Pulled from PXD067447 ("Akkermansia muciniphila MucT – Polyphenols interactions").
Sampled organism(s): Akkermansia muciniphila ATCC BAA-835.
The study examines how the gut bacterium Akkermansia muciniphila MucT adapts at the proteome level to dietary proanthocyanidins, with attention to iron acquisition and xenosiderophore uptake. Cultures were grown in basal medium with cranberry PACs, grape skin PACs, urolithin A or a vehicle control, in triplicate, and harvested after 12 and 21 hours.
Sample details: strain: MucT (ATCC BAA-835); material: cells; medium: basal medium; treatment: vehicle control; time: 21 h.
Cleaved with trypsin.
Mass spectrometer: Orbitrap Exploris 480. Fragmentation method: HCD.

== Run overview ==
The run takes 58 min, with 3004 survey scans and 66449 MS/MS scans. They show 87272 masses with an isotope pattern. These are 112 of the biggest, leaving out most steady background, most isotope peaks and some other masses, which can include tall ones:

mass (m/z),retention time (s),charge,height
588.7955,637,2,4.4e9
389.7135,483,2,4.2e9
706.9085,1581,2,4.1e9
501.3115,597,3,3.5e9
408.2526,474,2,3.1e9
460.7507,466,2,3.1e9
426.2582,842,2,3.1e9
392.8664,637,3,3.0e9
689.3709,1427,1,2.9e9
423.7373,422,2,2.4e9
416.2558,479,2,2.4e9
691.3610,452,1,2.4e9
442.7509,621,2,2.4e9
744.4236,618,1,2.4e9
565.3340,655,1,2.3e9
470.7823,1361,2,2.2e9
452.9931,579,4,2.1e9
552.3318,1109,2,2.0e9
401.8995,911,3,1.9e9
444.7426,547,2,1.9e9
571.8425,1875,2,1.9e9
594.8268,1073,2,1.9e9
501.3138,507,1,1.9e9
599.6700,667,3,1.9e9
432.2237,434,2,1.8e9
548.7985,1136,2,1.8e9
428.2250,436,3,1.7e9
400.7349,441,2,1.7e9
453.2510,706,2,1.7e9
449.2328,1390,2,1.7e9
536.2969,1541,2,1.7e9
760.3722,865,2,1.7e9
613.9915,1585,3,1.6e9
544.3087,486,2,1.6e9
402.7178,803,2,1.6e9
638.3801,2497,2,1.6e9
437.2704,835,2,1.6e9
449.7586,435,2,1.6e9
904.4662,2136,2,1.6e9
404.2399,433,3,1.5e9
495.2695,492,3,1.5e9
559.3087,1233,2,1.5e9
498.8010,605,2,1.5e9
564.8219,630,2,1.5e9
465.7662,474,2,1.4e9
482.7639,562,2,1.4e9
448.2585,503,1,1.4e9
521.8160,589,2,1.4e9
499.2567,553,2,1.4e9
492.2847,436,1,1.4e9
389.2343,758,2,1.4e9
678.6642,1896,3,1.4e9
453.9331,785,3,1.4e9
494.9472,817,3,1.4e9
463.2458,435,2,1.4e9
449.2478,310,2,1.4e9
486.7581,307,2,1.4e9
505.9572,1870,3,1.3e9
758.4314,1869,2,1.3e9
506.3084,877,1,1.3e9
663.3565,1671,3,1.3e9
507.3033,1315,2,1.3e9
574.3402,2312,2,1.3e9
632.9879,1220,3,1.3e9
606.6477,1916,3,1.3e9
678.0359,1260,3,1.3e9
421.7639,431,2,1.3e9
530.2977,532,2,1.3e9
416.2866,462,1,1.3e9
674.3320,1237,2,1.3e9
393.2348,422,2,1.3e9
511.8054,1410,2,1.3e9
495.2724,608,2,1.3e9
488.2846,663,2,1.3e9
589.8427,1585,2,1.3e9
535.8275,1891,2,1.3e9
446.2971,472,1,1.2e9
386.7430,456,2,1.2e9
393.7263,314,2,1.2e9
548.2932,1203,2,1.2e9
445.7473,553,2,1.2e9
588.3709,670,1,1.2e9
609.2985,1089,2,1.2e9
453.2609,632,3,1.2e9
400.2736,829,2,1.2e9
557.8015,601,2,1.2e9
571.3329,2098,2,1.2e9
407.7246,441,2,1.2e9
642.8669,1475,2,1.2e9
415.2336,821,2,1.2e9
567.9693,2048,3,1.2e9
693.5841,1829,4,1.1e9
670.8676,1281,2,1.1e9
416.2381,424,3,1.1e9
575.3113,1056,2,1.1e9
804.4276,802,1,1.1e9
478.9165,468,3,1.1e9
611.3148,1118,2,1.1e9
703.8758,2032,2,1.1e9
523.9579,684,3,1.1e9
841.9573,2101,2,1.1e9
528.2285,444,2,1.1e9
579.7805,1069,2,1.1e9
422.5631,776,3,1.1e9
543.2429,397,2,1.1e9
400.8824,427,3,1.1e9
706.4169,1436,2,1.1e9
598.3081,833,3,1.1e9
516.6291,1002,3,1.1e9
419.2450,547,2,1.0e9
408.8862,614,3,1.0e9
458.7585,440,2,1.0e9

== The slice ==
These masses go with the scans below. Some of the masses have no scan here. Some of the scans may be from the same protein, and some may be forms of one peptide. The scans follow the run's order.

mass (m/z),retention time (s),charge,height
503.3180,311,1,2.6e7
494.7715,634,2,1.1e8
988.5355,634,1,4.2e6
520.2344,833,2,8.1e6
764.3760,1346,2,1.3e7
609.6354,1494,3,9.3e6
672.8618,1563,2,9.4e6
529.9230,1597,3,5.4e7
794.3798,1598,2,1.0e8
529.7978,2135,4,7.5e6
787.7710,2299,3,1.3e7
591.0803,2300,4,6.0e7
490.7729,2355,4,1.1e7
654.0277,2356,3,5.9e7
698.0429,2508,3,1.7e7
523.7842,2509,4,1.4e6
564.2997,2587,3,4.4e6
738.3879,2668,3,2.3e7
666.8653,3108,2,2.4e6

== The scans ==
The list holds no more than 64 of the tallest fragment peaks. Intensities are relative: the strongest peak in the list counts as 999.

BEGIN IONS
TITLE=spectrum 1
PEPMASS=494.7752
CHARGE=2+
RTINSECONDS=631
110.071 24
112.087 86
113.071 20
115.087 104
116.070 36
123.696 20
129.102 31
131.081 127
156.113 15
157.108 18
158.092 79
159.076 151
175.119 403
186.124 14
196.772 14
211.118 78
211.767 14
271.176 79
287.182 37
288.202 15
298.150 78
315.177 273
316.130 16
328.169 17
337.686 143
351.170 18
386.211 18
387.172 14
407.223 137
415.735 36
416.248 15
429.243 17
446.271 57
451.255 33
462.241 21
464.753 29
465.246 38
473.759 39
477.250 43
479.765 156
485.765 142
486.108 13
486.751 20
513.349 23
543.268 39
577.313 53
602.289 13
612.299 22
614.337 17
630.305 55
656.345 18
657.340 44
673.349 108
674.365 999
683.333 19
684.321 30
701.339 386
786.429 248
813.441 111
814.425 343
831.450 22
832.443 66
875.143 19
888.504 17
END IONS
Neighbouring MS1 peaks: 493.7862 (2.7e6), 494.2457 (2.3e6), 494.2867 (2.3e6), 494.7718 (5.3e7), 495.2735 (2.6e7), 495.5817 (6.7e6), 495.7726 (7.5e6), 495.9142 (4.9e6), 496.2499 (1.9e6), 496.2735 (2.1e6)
Candidate: SARPMSALR - highly likely
From: Citrate synthase (Amuc_1572, B2ULK6)
Peak identities: R-NH3 immonium (112.087), a2 (131.081), y1-H2O (157.108), y1-NH3 (158.092), b2 (159.076), y1 (175.119), y2-NH3 (271.176), a3 (287.182), y2 (288.202), b3-NH3 (298.150), b3 (315.177), internal PMS (316.130), y6(2+) (337.686), b7(2+) (351.170), internal PMSA (387.172), y7-NH3(2+) (407.223), y7(2+) (415.735), y4-NH3 (429.243), y4 (446.271), y8(2+) (451.255), precursor-H2O(2+) (485.765), b5 (543.268), y5 (577.313), b6 (630.305), y6-NH3 (657.340), a7 (673.349), y6 (674.365), b7-H2O (683.333), b7 (701.339), a8 (786.429), y7-NH3 (813.441), b8 (814.425)

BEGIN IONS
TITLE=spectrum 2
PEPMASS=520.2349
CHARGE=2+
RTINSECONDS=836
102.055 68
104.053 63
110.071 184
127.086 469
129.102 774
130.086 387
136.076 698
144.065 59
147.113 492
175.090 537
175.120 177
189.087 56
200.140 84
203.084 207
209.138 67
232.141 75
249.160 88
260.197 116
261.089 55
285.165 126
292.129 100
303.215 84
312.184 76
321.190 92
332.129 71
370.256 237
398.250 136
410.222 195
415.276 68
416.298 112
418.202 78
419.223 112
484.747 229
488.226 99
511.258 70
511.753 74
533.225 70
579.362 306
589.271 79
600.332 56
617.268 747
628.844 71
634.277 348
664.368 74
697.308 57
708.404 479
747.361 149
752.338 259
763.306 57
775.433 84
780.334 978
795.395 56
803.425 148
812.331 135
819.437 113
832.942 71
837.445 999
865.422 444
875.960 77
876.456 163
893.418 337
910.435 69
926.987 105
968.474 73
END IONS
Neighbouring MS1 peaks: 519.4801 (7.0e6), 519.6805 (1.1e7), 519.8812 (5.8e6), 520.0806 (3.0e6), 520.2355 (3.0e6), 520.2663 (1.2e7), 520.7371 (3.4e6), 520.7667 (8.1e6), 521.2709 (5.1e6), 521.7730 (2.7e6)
Candidate: TWYNGENR - highly likely
From: Autotransporter-associated beta strand repeat protein (AMLFYP55_00357, A0A6N2RFY1)
Peak identities: E immonium (102.055), Y immonium (136.076), y1 (175.120), y3 (418.202), y5 (589.271), y6 (752.338)
Probable co-eluting peptide: RAMEEYIK, charge 2, m/z 520.27; its peaks: y1 (147.113), y2 (260.197), b4 (488.226), b5 (617.268), b6 (780.334), b7 (893.418)

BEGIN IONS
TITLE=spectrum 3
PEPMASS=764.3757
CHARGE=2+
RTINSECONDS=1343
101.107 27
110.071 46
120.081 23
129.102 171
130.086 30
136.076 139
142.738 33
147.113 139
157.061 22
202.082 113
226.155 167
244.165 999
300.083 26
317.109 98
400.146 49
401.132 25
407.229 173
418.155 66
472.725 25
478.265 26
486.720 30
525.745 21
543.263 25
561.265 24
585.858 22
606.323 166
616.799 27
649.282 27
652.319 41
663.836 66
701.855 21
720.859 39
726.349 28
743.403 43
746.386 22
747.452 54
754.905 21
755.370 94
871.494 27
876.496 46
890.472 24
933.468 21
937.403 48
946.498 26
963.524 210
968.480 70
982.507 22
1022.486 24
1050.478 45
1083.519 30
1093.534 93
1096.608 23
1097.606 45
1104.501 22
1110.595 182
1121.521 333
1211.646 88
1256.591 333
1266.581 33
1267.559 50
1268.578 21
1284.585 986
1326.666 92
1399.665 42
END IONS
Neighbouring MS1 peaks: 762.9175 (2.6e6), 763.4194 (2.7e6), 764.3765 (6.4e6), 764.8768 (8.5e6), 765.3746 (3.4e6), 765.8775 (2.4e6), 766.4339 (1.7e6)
Candidate: SNDTFSERLAYPK - almost certain
From: Citrate synthase (Amuc_1572, B2ULK6)
Peak identities: K immonium (101.107), F immonium (120.081), y1-H2O (129.102), y1-NH3 (130.086), Y immonium (136.076), y1 (147.113), b2 (202.082), y2-H2O (226.155), y2 (244.165), b3-NH3 (300.083), b3 (317.109), b4-H2O (400.146), b4-NH3 (401.132), y3 (407.229), b4 (418.155), y4 (478.265), b9(2+) (525.745), b10(2+) (561.265), y10(2+) (606.323), y11(2+) (663.836), y12(2+) (720.859), y6 (747.452), precursor-H2O(2+) (755.370), y7 (876.496), b8 (937.403), y8-NH3 (946.498), y8 (963.524), a9 (1022.486), b9 (1050.478), a10 (1093.534), b10-NH3 (1104.501), y9 (1110.595), b10 (1121.521), y10 (1211.646), a11 (1256.591), b11-H2O (1266.581), b11-NH3 (1267.559), b11 (1284.585), y11 (1326.666)

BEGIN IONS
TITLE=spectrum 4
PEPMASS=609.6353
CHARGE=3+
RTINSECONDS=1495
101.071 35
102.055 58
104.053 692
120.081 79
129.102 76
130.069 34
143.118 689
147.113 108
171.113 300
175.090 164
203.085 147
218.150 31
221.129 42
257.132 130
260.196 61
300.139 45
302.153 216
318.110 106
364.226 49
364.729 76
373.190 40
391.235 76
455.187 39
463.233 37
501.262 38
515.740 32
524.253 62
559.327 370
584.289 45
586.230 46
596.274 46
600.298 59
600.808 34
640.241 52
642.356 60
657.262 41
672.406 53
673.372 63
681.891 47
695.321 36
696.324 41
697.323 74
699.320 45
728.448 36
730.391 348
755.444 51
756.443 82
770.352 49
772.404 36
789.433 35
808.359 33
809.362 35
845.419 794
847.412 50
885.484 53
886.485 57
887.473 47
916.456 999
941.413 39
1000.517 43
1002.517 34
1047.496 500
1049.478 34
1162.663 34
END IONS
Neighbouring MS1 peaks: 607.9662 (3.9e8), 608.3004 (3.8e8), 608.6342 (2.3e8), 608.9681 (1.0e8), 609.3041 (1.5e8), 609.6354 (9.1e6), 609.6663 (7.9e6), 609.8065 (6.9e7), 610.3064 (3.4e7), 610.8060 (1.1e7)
Candidate: no confident match
A peptide near this m/z would explain some peaks: GIMADGNPAMLK, charge 2, m/z 609.31; its peaks: y1 (147.113), b2 (171.113), y2 (260.196), b3 (302.153), b4 (373.190), y3 (391.235), y5 (559.327), y6 (673.372), y7 (730.391), y8 (845.419), y9 (916.456), y10 (1047.496)

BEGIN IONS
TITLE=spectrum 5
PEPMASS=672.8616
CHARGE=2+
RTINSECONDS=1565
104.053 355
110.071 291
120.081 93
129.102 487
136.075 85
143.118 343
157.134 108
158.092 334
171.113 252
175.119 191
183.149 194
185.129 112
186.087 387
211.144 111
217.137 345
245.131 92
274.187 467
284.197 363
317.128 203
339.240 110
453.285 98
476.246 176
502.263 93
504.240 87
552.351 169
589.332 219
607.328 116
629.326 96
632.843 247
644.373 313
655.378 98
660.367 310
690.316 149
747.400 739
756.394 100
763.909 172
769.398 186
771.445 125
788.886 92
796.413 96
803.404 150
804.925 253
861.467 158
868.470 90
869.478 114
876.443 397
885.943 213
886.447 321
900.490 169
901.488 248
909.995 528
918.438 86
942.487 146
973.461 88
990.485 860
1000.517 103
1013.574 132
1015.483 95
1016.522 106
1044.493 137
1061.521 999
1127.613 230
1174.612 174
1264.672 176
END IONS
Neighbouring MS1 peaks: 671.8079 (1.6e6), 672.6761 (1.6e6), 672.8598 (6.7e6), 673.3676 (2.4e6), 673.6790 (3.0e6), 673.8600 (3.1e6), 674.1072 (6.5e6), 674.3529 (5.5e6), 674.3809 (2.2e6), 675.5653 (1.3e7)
Candidate: GIIANESALSDVR - almost certain
From: Citrate synthase (Amuc_1572, B2ULK6)
Peak identities: a2 (143.118), internal IA-CO (157.134), y1-NH3 (158.092), b2 (171.113), y1 (175.119), internal IA (185.129), internal AN (186.087), y2 (274.187), b3 (284.197), y4 (476.246), y5 (589.332), y6 (660.367), y7 (747.400), b8 (756.394), b9 (869.478), y8 (876.443), y9-NH3 (973.461), y9 (990.485), y10-NH3 (1044.493), y10 (1061.521), y11 (1174.612)

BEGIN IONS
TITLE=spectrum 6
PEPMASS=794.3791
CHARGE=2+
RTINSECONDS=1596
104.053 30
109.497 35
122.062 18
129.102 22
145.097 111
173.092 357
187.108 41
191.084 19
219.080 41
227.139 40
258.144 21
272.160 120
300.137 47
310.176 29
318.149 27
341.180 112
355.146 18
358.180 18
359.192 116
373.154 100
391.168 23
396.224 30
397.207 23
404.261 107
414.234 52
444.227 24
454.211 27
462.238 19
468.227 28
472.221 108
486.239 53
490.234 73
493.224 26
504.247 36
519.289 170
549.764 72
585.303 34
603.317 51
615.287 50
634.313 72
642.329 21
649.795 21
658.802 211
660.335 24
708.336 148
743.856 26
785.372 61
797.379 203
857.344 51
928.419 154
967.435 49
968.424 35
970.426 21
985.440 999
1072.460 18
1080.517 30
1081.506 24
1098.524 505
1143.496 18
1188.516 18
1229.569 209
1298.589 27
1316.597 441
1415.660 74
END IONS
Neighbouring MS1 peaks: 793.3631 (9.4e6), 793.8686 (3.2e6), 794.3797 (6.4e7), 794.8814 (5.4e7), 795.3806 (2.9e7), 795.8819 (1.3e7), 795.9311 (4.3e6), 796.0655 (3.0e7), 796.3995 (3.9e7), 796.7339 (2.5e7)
Candidate: TAVSMLGMYDDRTK - almost certain
From: Citrate synthase (Amuc_1572, B2ULK6)
Peak identities: M immonium (104.053), y1-H2O (129.102), a2 (145.097), b2 (173.092), internal VS (187.108), internal SM-CO (191.084), internal SM (219.080), internal AVS (258.144), b3 (272.160), internal VSM-H2O (300.137), internal VSM (318.149), b4-H2O (341.180), b4 (359.192), y3 (404.261), a5 (462.238), b5-H2O (472.221), b5 (490.234), y8(2+) (493.224), y4 (519.289), y9(2+) (549.764), b6-H2O (585.303), b6 (603.317), y10(2+) (615.287), y5 (634.313), b7-H2O (642.329), y11-H2O(2+) (649.795), y11(2+) (658.802), b7 (660.335), y12(2+) (708.336), y13(2+) (743.856), precursor-H2O(2+) (785.372), y6 (797.379), y7 (928.419), y8-H2O (967.435), y8 (985.440), y9-H2O (1080.517), y9-NH3 (1081.506), y9 (1098.524), y10 (1229.569), y11-H2O (1298.589), y11 (1316.597), y12 (1415.660)

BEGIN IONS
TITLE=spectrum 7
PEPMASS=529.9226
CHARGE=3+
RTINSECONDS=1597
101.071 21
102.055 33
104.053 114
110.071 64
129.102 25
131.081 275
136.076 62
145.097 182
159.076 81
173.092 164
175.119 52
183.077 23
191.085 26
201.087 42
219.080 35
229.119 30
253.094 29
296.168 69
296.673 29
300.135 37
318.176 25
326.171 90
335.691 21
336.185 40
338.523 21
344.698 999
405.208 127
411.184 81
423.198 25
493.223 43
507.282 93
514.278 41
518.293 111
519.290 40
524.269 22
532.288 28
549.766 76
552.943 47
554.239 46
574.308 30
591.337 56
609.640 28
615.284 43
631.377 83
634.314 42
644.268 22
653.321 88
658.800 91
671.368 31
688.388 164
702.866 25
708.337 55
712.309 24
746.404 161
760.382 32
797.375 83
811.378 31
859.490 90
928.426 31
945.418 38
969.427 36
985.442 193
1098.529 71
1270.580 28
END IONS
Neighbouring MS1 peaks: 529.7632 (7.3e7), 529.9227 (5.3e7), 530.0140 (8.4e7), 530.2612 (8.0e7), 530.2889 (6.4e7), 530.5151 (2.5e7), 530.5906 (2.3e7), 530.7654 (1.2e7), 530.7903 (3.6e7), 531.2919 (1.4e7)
Same neutral mass as scan 6, at another charge and at about the same time. Shared peaks include that scan's y7, y8, y8(2+), y9, y9(2+), y10(2+), y11(2+) and y12(2+).
Candidate: TAVSMLGMYDDRTK - almost certain
From: Citrate synthase (Amuc_1572, B2ULK6)
Peak identities: M immonium (104.053), y1-H2O (129.102), Y immonium (136.076), a2 (145.097), b2 (173.092), y8(2+) (493.223), y4 (519.290), y9(2+) (549.766), y10(2+) (615.284), y5 (634.314), y11(2+) (658.800), y12(2+) (708.337), y6 (797.375), y7 (928.426), y8 (985.442), y9 (1098.529)
Probable co-eluting peptide: SAMGLHDVYEPLDPPYRR, charge 4, m/z 529.76; its peaks: b2 (159.076), y1 (175.119), y4 (591.337), y5 (688.388), b7 (712.309), b8 (811.378)

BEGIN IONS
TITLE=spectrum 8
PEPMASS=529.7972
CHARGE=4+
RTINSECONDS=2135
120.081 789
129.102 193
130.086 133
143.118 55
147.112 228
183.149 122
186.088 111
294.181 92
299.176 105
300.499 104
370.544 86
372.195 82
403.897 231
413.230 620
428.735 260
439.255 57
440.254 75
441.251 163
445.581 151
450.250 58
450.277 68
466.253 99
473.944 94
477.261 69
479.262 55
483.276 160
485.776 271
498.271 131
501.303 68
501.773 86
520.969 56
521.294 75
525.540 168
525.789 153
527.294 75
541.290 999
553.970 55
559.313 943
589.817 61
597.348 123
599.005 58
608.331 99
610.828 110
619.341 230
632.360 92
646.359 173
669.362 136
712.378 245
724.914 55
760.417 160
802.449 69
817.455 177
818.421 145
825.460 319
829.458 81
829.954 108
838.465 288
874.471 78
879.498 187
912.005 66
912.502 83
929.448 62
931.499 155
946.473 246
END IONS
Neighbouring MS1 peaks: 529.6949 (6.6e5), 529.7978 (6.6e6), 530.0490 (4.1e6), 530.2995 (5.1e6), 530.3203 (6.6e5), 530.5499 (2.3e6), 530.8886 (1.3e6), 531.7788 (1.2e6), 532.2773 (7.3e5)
Candidate: RLRSDRDLPQPILDFFK - almost certain
From: Citrate synthase (Amuc_1572, B2ULK6)
Peak identities: F immonium (120.081), y1-H2O (129.102), y1-NH3 (130.086), y1 (147.112), y2 (294.181), b7(3+) (300.499), b9(3+) (370.544), b10(3+) (413.230), internal PILD (439.255), y7(2+) (440.254), y3 (441.251), b11(3+) (445.581), b12(3+) (483.276), b8-NH3(2+) (498.271), b13(3+) (520.969), precursor-NH3(4+) (525.540), precursor-NH3(4+) M+1 (525.789), b14(3+) (559.313), b15(3+) (608.331), b10-NH3(2+) (610.828), b10(2+) (619.341), y5 (669.362), b14-H2O(2+) (829.458), b14-NH3(2+) (829.954), b14(2+) (838.465), y7 (879.498), b15(2+) (912.005), b15(2+) M+1 (912.502)

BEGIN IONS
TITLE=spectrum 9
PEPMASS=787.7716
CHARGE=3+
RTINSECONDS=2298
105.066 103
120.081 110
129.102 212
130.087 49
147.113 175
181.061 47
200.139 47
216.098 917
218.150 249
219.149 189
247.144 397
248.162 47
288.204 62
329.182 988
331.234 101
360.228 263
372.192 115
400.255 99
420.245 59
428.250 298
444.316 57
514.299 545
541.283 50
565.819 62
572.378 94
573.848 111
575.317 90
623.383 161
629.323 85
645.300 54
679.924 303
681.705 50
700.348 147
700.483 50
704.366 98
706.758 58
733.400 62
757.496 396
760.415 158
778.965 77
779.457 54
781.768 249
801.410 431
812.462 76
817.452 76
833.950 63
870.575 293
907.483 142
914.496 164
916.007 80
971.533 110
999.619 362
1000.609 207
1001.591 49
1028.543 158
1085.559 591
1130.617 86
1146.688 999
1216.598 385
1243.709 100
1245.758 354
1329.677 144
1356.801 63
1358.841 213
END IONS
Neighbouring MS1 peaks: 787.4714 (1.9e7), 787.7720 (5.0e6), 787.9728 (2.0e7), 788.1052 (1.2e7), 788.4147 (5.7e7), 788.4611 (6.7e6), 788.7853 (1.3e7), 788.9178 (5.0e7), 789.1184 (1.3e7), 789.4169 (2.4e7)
Candidate: LRSDRDLPQPILDFFKTATK - highly likely
From: Citrate synthase (Amuc_1572, B2ULK6)
Peak identities: F immonium (120.081), y1-H2O (129.102), y1-NH3 (130.087), y1 (147.113), y2 (248.162), b6(2+) (372.192), y4 (420.245), b13(2+) (760.415), precursor-H2O(3+) (781.768), b14(2+) (833.950), b15(2+) (907.483), b16(2+) (971.533)
Probable co-eluting peptide: SQLVFELGKQLLAK, charge 2, m/z 787.47; its peaks: b2 (216.098), y2 (218.150), b3 (329.182), y3 (331.234), b4 (428.250), y4 (444.316), y5 (572.378), b5 (575.317), b6 (704.366), y7 (757.496), y8 (870.575), y9 (999.619), b10 (1130.617), y10 (1146.688), b11 (1243.709), y11 (1245.758), y12 (1358.841)

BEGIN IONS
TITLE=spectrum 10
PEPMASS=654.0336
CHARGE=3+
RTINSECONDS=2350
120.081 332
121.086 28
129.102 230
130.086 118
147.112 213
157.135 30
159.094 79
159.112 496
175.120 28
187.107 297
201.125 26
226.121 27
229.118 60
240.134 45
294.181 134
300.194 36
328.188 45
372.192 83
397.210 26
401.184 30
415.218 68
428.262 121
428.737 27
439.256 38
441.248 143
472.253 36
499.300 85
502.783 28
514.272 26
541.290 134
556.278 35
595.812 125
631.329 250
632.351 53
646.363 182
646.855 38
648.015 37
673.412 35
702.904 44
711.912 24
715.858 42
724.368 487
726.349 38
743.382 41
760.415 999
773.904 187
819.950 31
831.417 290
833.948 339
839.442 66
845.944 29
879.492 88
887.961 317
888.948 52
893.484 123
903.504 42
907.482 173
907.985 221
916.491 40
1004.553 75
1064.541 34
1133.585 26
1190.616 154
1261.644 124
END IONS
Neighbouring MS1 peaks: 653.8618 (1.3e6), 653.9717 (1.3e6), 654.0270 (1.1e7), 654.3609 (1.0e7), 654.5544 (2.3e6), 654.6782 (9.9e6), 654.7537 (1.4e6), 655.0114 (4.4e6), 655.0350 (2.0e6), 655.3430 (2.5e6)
Relative to scan 8, this peptide measures about 156.08 Da lighter. Recurring here: that scan's y1, y2, y3 and y7. Shifted by that mass, divided by the ion's charge: that scan's b10(2+) to 541.290 (b9(2+) here), b14(2+) to 760.415 (b13(2+) here), b15(2+) to 833.948 (b14(2+) here).
Candidate: LRSDRDLPQPILDFFK - highly likely
From: Citrate synthase (Amuc_1572, B2ULK6)
Peak identities: F immonium (120.081), F immonium M+1 (121.086), y1-H2O (129.102), y1-NH3 (130.086), y1 (147.112), internal DL-CO (201.125), internal DL (229.118), y2 (294.181), b6(2+) (372.192), b7(2+) (428.737), internal PILD (439.256), y3 (441.248), b4 (472.253), b9(2+) (541.290), y4 (556.278), b11(2+) (646.363), precursor-H2O(3+) (648.015), b12(2+) (702.904), b6-NH3 (726.349), b6 (743.382), b13(2+) (760.415), b14(2+) (833.948), b7-NH3 (839.442), y14(2+) (845.944), y7 (879.492), b15(2+) (907.482), b15(2+) M+1 (907.985), b9-NH3 (1064.541)
Probable co-eluting peptide: SVLDVWAGETEKFAPGVR, charge 3, m/z 654.34; its peaks: y1 (175.120), b2 (187.107), b3 (300.194), b4 (415.218), y4 (428.262), y5 (499.300), y8 (903.504), y9 (1004.553), y11 (1190.616)

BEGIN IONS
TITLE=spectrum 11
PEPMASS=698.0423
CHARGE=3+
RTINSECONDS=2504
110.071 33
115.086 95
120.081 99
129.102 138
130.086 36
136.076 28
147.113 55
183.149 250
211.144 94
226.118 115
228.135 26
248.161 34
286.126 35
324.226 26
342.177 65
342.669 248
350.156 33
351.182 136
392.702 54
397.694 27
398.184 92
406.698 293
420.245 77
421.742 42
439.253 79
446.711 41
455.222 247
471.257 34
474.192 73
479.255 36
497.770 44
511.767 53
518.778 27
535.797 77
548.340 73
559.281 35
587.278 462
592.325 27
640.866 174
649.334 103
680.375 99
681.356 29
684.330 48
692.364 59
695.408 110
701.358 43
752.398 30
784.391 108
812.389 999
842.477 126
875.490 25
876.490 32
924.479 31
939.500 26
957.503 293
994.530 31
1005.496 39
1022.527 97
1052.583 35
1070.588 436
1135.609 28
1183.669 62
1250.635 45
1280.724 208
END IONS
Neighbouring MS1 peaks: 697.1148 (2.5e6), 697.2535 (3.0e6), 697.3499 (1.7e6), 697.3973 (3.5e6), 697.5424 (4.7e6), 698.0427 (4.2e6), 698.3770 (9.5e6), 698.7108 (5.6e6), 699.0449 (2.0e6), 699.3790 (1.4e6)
Against scan 9, this peptide measures about 269.19 Da lighter. Shared peaks include scan 9's y1, y2 and y4.
Candidate: SDRDLPQPILDFFKTATK - almost certain
From: Citrate synthase (Amuc_1572, B2ULK6)
Peak identities: F immonium (120.081), y1-H2O (129.102), y1-NH3 (130.086), y1 (147.113), internal LP-CO (183.149), internal LP (211.144), internal PQ (226.118), y2 (248.161), internal PIL (324.226), b6(2+) (342.669), b7-H2O(2+) (397.694), b7-NH3(2+) (398.184), b7(2+) (406.698), y4 (420.245), y7(2+) (421.742), internal PILD (439.253), b8-NH3(2+) (446.711), b8(2+) (455.222), b4 (474.192), y8(2+) (479.255), b9(2+) (511.767), y9(2+) (535.797), y5 (548.340), a5 (559.281), b5 (587.278), y11(2+) (640.866), b6 (684.330), precursor-NH3(3+) (692.364), y6 (695.408), a7 (784.391), b7 (812.389), y7 (842.477), y8-H2O (939.500), y8 (957.503), y17-NH3(2+) (994.530), b9-NH3 (1005.496), b9 (1022.527), y9-H2O (1052.583), y9 (1070.588), b10 (1135.609), y10 (1183.669), b11 (1250.635), y11 (1280.724)

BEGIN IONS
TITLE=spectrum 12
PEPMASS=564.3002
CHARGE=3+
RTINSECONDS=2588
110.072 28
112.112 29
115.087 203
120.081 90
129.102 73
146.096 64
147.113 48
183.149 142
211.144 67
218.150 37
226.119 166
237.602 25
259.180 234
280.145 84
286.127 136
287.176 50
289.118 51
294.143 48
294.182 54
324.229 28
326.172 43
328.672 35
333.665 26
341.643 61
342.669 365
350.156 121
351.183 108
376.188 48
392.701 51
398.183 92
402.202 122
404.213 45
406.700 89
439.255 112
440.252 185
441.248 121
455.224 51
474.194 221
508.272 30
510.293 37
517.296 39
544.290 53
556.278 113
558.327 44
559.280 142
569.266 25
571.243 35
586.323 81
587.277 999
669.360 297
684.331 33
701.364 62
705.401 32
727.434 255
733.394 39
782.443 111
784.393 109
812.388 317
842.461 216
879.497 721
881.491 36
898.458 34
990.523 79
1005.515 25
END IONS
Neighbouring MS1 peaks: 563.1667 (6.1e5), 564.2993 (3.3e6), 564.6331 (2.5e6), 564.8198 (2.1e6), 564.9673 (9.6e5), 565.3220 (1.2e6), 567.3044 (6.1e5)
Relative to scan 10, this peptide measures about 269.20 Da lighter. The peaks in common include scan 10's y1, y2, y3, y4 and y7. Shifted by that mass, divided by the ion's charge: that scan's b6 to 474.194 (b4 here), b7(2+) to 294.143 (b5(2+) here), b9(2+) to 406.700 (b7(2+) here).
Candidate: SDRDLPQPILDFFK - almost certain
From: Citrate synthase (Amuc_1572, B2ULK6)
Peak identities: F immonium (120.081), y1-H2O (129.102), y1 (147.113), internal LP-CO (183.149), internal LP (211.144), internal PQ (226.119), b4(2+) (237.602), b5(2+) (294.143), y2 (294.182), internal PIL (324.229), internal DLP (326.172), b6-H2O(2+) (333.665), b6(2+) (342.669), internal LDF (376.188), b7-NH3(2+) (398.183), b7(2+) (406.700), internal PILD (439.255), y7(2+) (440.252), y3 (441.248), b8(2+) (455.224), b4 (474.194), y9-NH3(2+) (544.290), y4 (556.278), a5 (559.280), b5-H2O (569.266), internal PILDF (586.323), b5 (587.277), y5 (669.360), b6 (684.331), internal PILDFF (733.394), y6 (782.443), a7 (784.393), b7 (812.388), y7 (879.497), y8-NH3 (990.523)

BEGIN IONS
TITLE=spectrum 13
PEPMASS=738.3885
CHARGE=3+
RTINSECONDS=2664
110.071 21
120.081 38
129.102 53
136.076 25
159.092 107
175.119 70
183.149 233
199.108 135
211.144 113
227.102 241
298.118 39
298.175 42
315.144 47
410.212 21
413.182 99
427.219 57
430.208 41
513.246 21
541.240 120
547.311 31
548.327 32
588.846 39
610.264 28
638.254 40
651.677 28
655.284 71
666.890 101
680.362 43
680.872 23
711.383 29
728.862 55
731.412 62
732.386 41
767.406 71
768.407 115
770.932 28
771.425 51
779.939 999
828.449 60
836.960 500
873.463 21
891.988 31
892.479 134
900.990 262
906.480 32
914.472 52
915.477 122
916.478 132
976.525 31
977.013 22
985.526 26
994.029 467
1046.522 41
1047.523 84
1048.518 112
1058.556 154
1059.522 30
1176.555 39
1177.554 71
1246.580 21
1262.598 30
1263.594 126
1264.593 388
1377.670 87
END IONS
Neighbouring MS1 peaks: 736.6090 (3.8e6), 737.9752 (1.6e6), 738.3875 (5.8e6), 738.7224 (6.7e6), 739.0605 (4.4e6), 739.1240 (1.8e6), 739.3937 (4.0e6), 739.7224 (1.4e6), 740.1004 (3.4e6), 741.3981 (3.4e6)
Candidate: not identified

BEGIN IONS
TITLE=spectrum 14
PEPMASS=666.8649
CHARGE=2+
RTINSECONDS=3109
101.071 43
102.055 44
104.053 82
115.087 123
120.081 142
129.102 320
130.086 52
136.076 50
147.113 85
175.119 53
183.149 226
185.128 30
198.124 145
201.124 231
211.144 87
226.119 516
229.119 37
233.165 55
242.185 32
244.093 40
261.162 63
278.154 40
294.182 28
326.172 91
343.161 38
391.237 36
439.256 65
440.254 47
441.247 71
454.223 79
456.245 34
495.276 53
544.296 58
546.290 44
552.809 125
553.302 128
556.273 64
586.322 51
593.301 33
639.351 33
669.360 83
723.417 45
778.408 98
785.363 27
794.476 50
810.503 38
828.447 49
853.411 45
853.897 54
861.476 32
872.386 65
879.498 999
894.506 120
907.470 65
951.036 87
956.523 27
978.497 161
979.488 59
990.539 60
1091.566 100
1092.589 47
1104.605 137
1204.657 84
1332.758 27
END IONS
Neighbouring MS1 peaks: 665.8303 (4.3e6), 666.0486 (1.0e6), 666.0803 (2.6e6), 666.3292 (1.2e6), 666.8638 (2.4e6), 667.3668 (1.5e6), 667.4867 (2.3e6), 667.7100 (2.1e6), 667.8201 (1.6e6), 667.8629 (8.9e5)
Relative to scan 12, the neutral mass is about 358.16 Da lighter. Shared peaks include that scan's y1, y2, y3, y4, y5, y7 and y7(2+). Moved by the same mass: scan 12's b5 to 229.119 (b2 here), b6 to 326.172 (b3 here), b7 to 454.223 (b4 here).
Candidate: DLPQPILDFFK - almost certain
From: Citrate synthase (Amuc_1572, B2ULK6)
Peak identities: Q immonium (101.071), F immonium (120.081), y1-H2O (129.102), y1-NH3 (130.086), y1 (147.113), internal LP-CO (183.149), internal PQ-CO (198.124), a2 (201.124), internal LP (211.144), internal PQ (226.119), b2 (229.119), y2 (294.182), b3 (326.172), internal PILD (439.256), y7(2+) (440.254), y3 (441.247), b4 (454.223), y8-H2O(2+) (495.276), y9-NH3(2+) (544.296), y9(2+) (552.809), y4 (556.273), internal PILDF (586.322), y5 (669.360), y7-H2O (861.476), y7 (879.498), y8-NH3 (990.539), y9 (1104.605)

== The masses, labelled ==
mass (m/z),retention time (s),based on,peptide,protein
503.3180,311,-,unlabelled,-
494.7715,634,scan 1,SARPMSALR,Citrate synthase (B2ULK6)
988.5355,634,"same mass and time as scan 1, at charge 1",SARPMSALR,Citrate synthase (B2ULK6)
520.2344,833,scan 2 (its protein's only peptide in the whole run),TWYNGENR,Autotransporter-associated beta strand repeat protein (A0A6N2RFY1) (rests on one peptide)
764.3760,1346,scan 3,SNDTFSERLAYPK,Citrate synthase (B2ULK6)
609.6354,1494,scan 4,unlabelled,-
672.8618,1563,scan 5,GIIANESALSDVR,Citrate synthase (B2ULK6)
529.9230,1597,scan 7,TAVSMLGMYDDRTK,Citrate synthase (B2ULK6)
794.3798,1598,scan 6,TAVSMLGMYDDRTK,Citrate synthase (B2ULK6)
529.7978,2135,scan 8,RLRSDRDLPQPILDFFK,Citrate synthase (B2ULK6)
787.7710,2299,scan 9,LRSDRDLPQPILDFFKTATK,Citrate synthase (B2ULK6)
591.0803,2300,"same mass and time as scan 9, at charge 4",LRSDRDLPQPILDFFKTATK,Citrate synthase (B2ULK6)
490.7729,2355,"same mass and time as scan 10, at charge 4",LRSDRDLPQPILDFFK,Citrate synthase (B2ULK6)
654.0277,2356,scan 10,LRSDRDLPQPILDFFK,Citrate synthase (B2ULK6)
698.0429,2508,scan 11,SDRDLPQPILDFFKTATK,Citrate synthase (B2ULK6)
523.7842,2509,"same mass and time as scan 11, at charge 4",SDRDLPQPILDFFKTATK,Citrate synthase (B2ULK6)
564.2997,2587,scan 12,SDRDLPQPILDFFK,Citrate synthase (B2ULK6)
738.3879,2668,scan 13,unlabelled,-
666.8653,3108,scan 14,DLPQPILDFFK,Citrate synthase (B2ULK6)

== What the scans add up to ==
- Scans 1, 3, 5, 6, 7, 8, 9, 10, 11, 12 and 14: 10 peptides of Citrate synthase (Amuc_1572, B2ULK6). These scans cover residues 2-14, 18-30 and 76-119 of its 380 residues.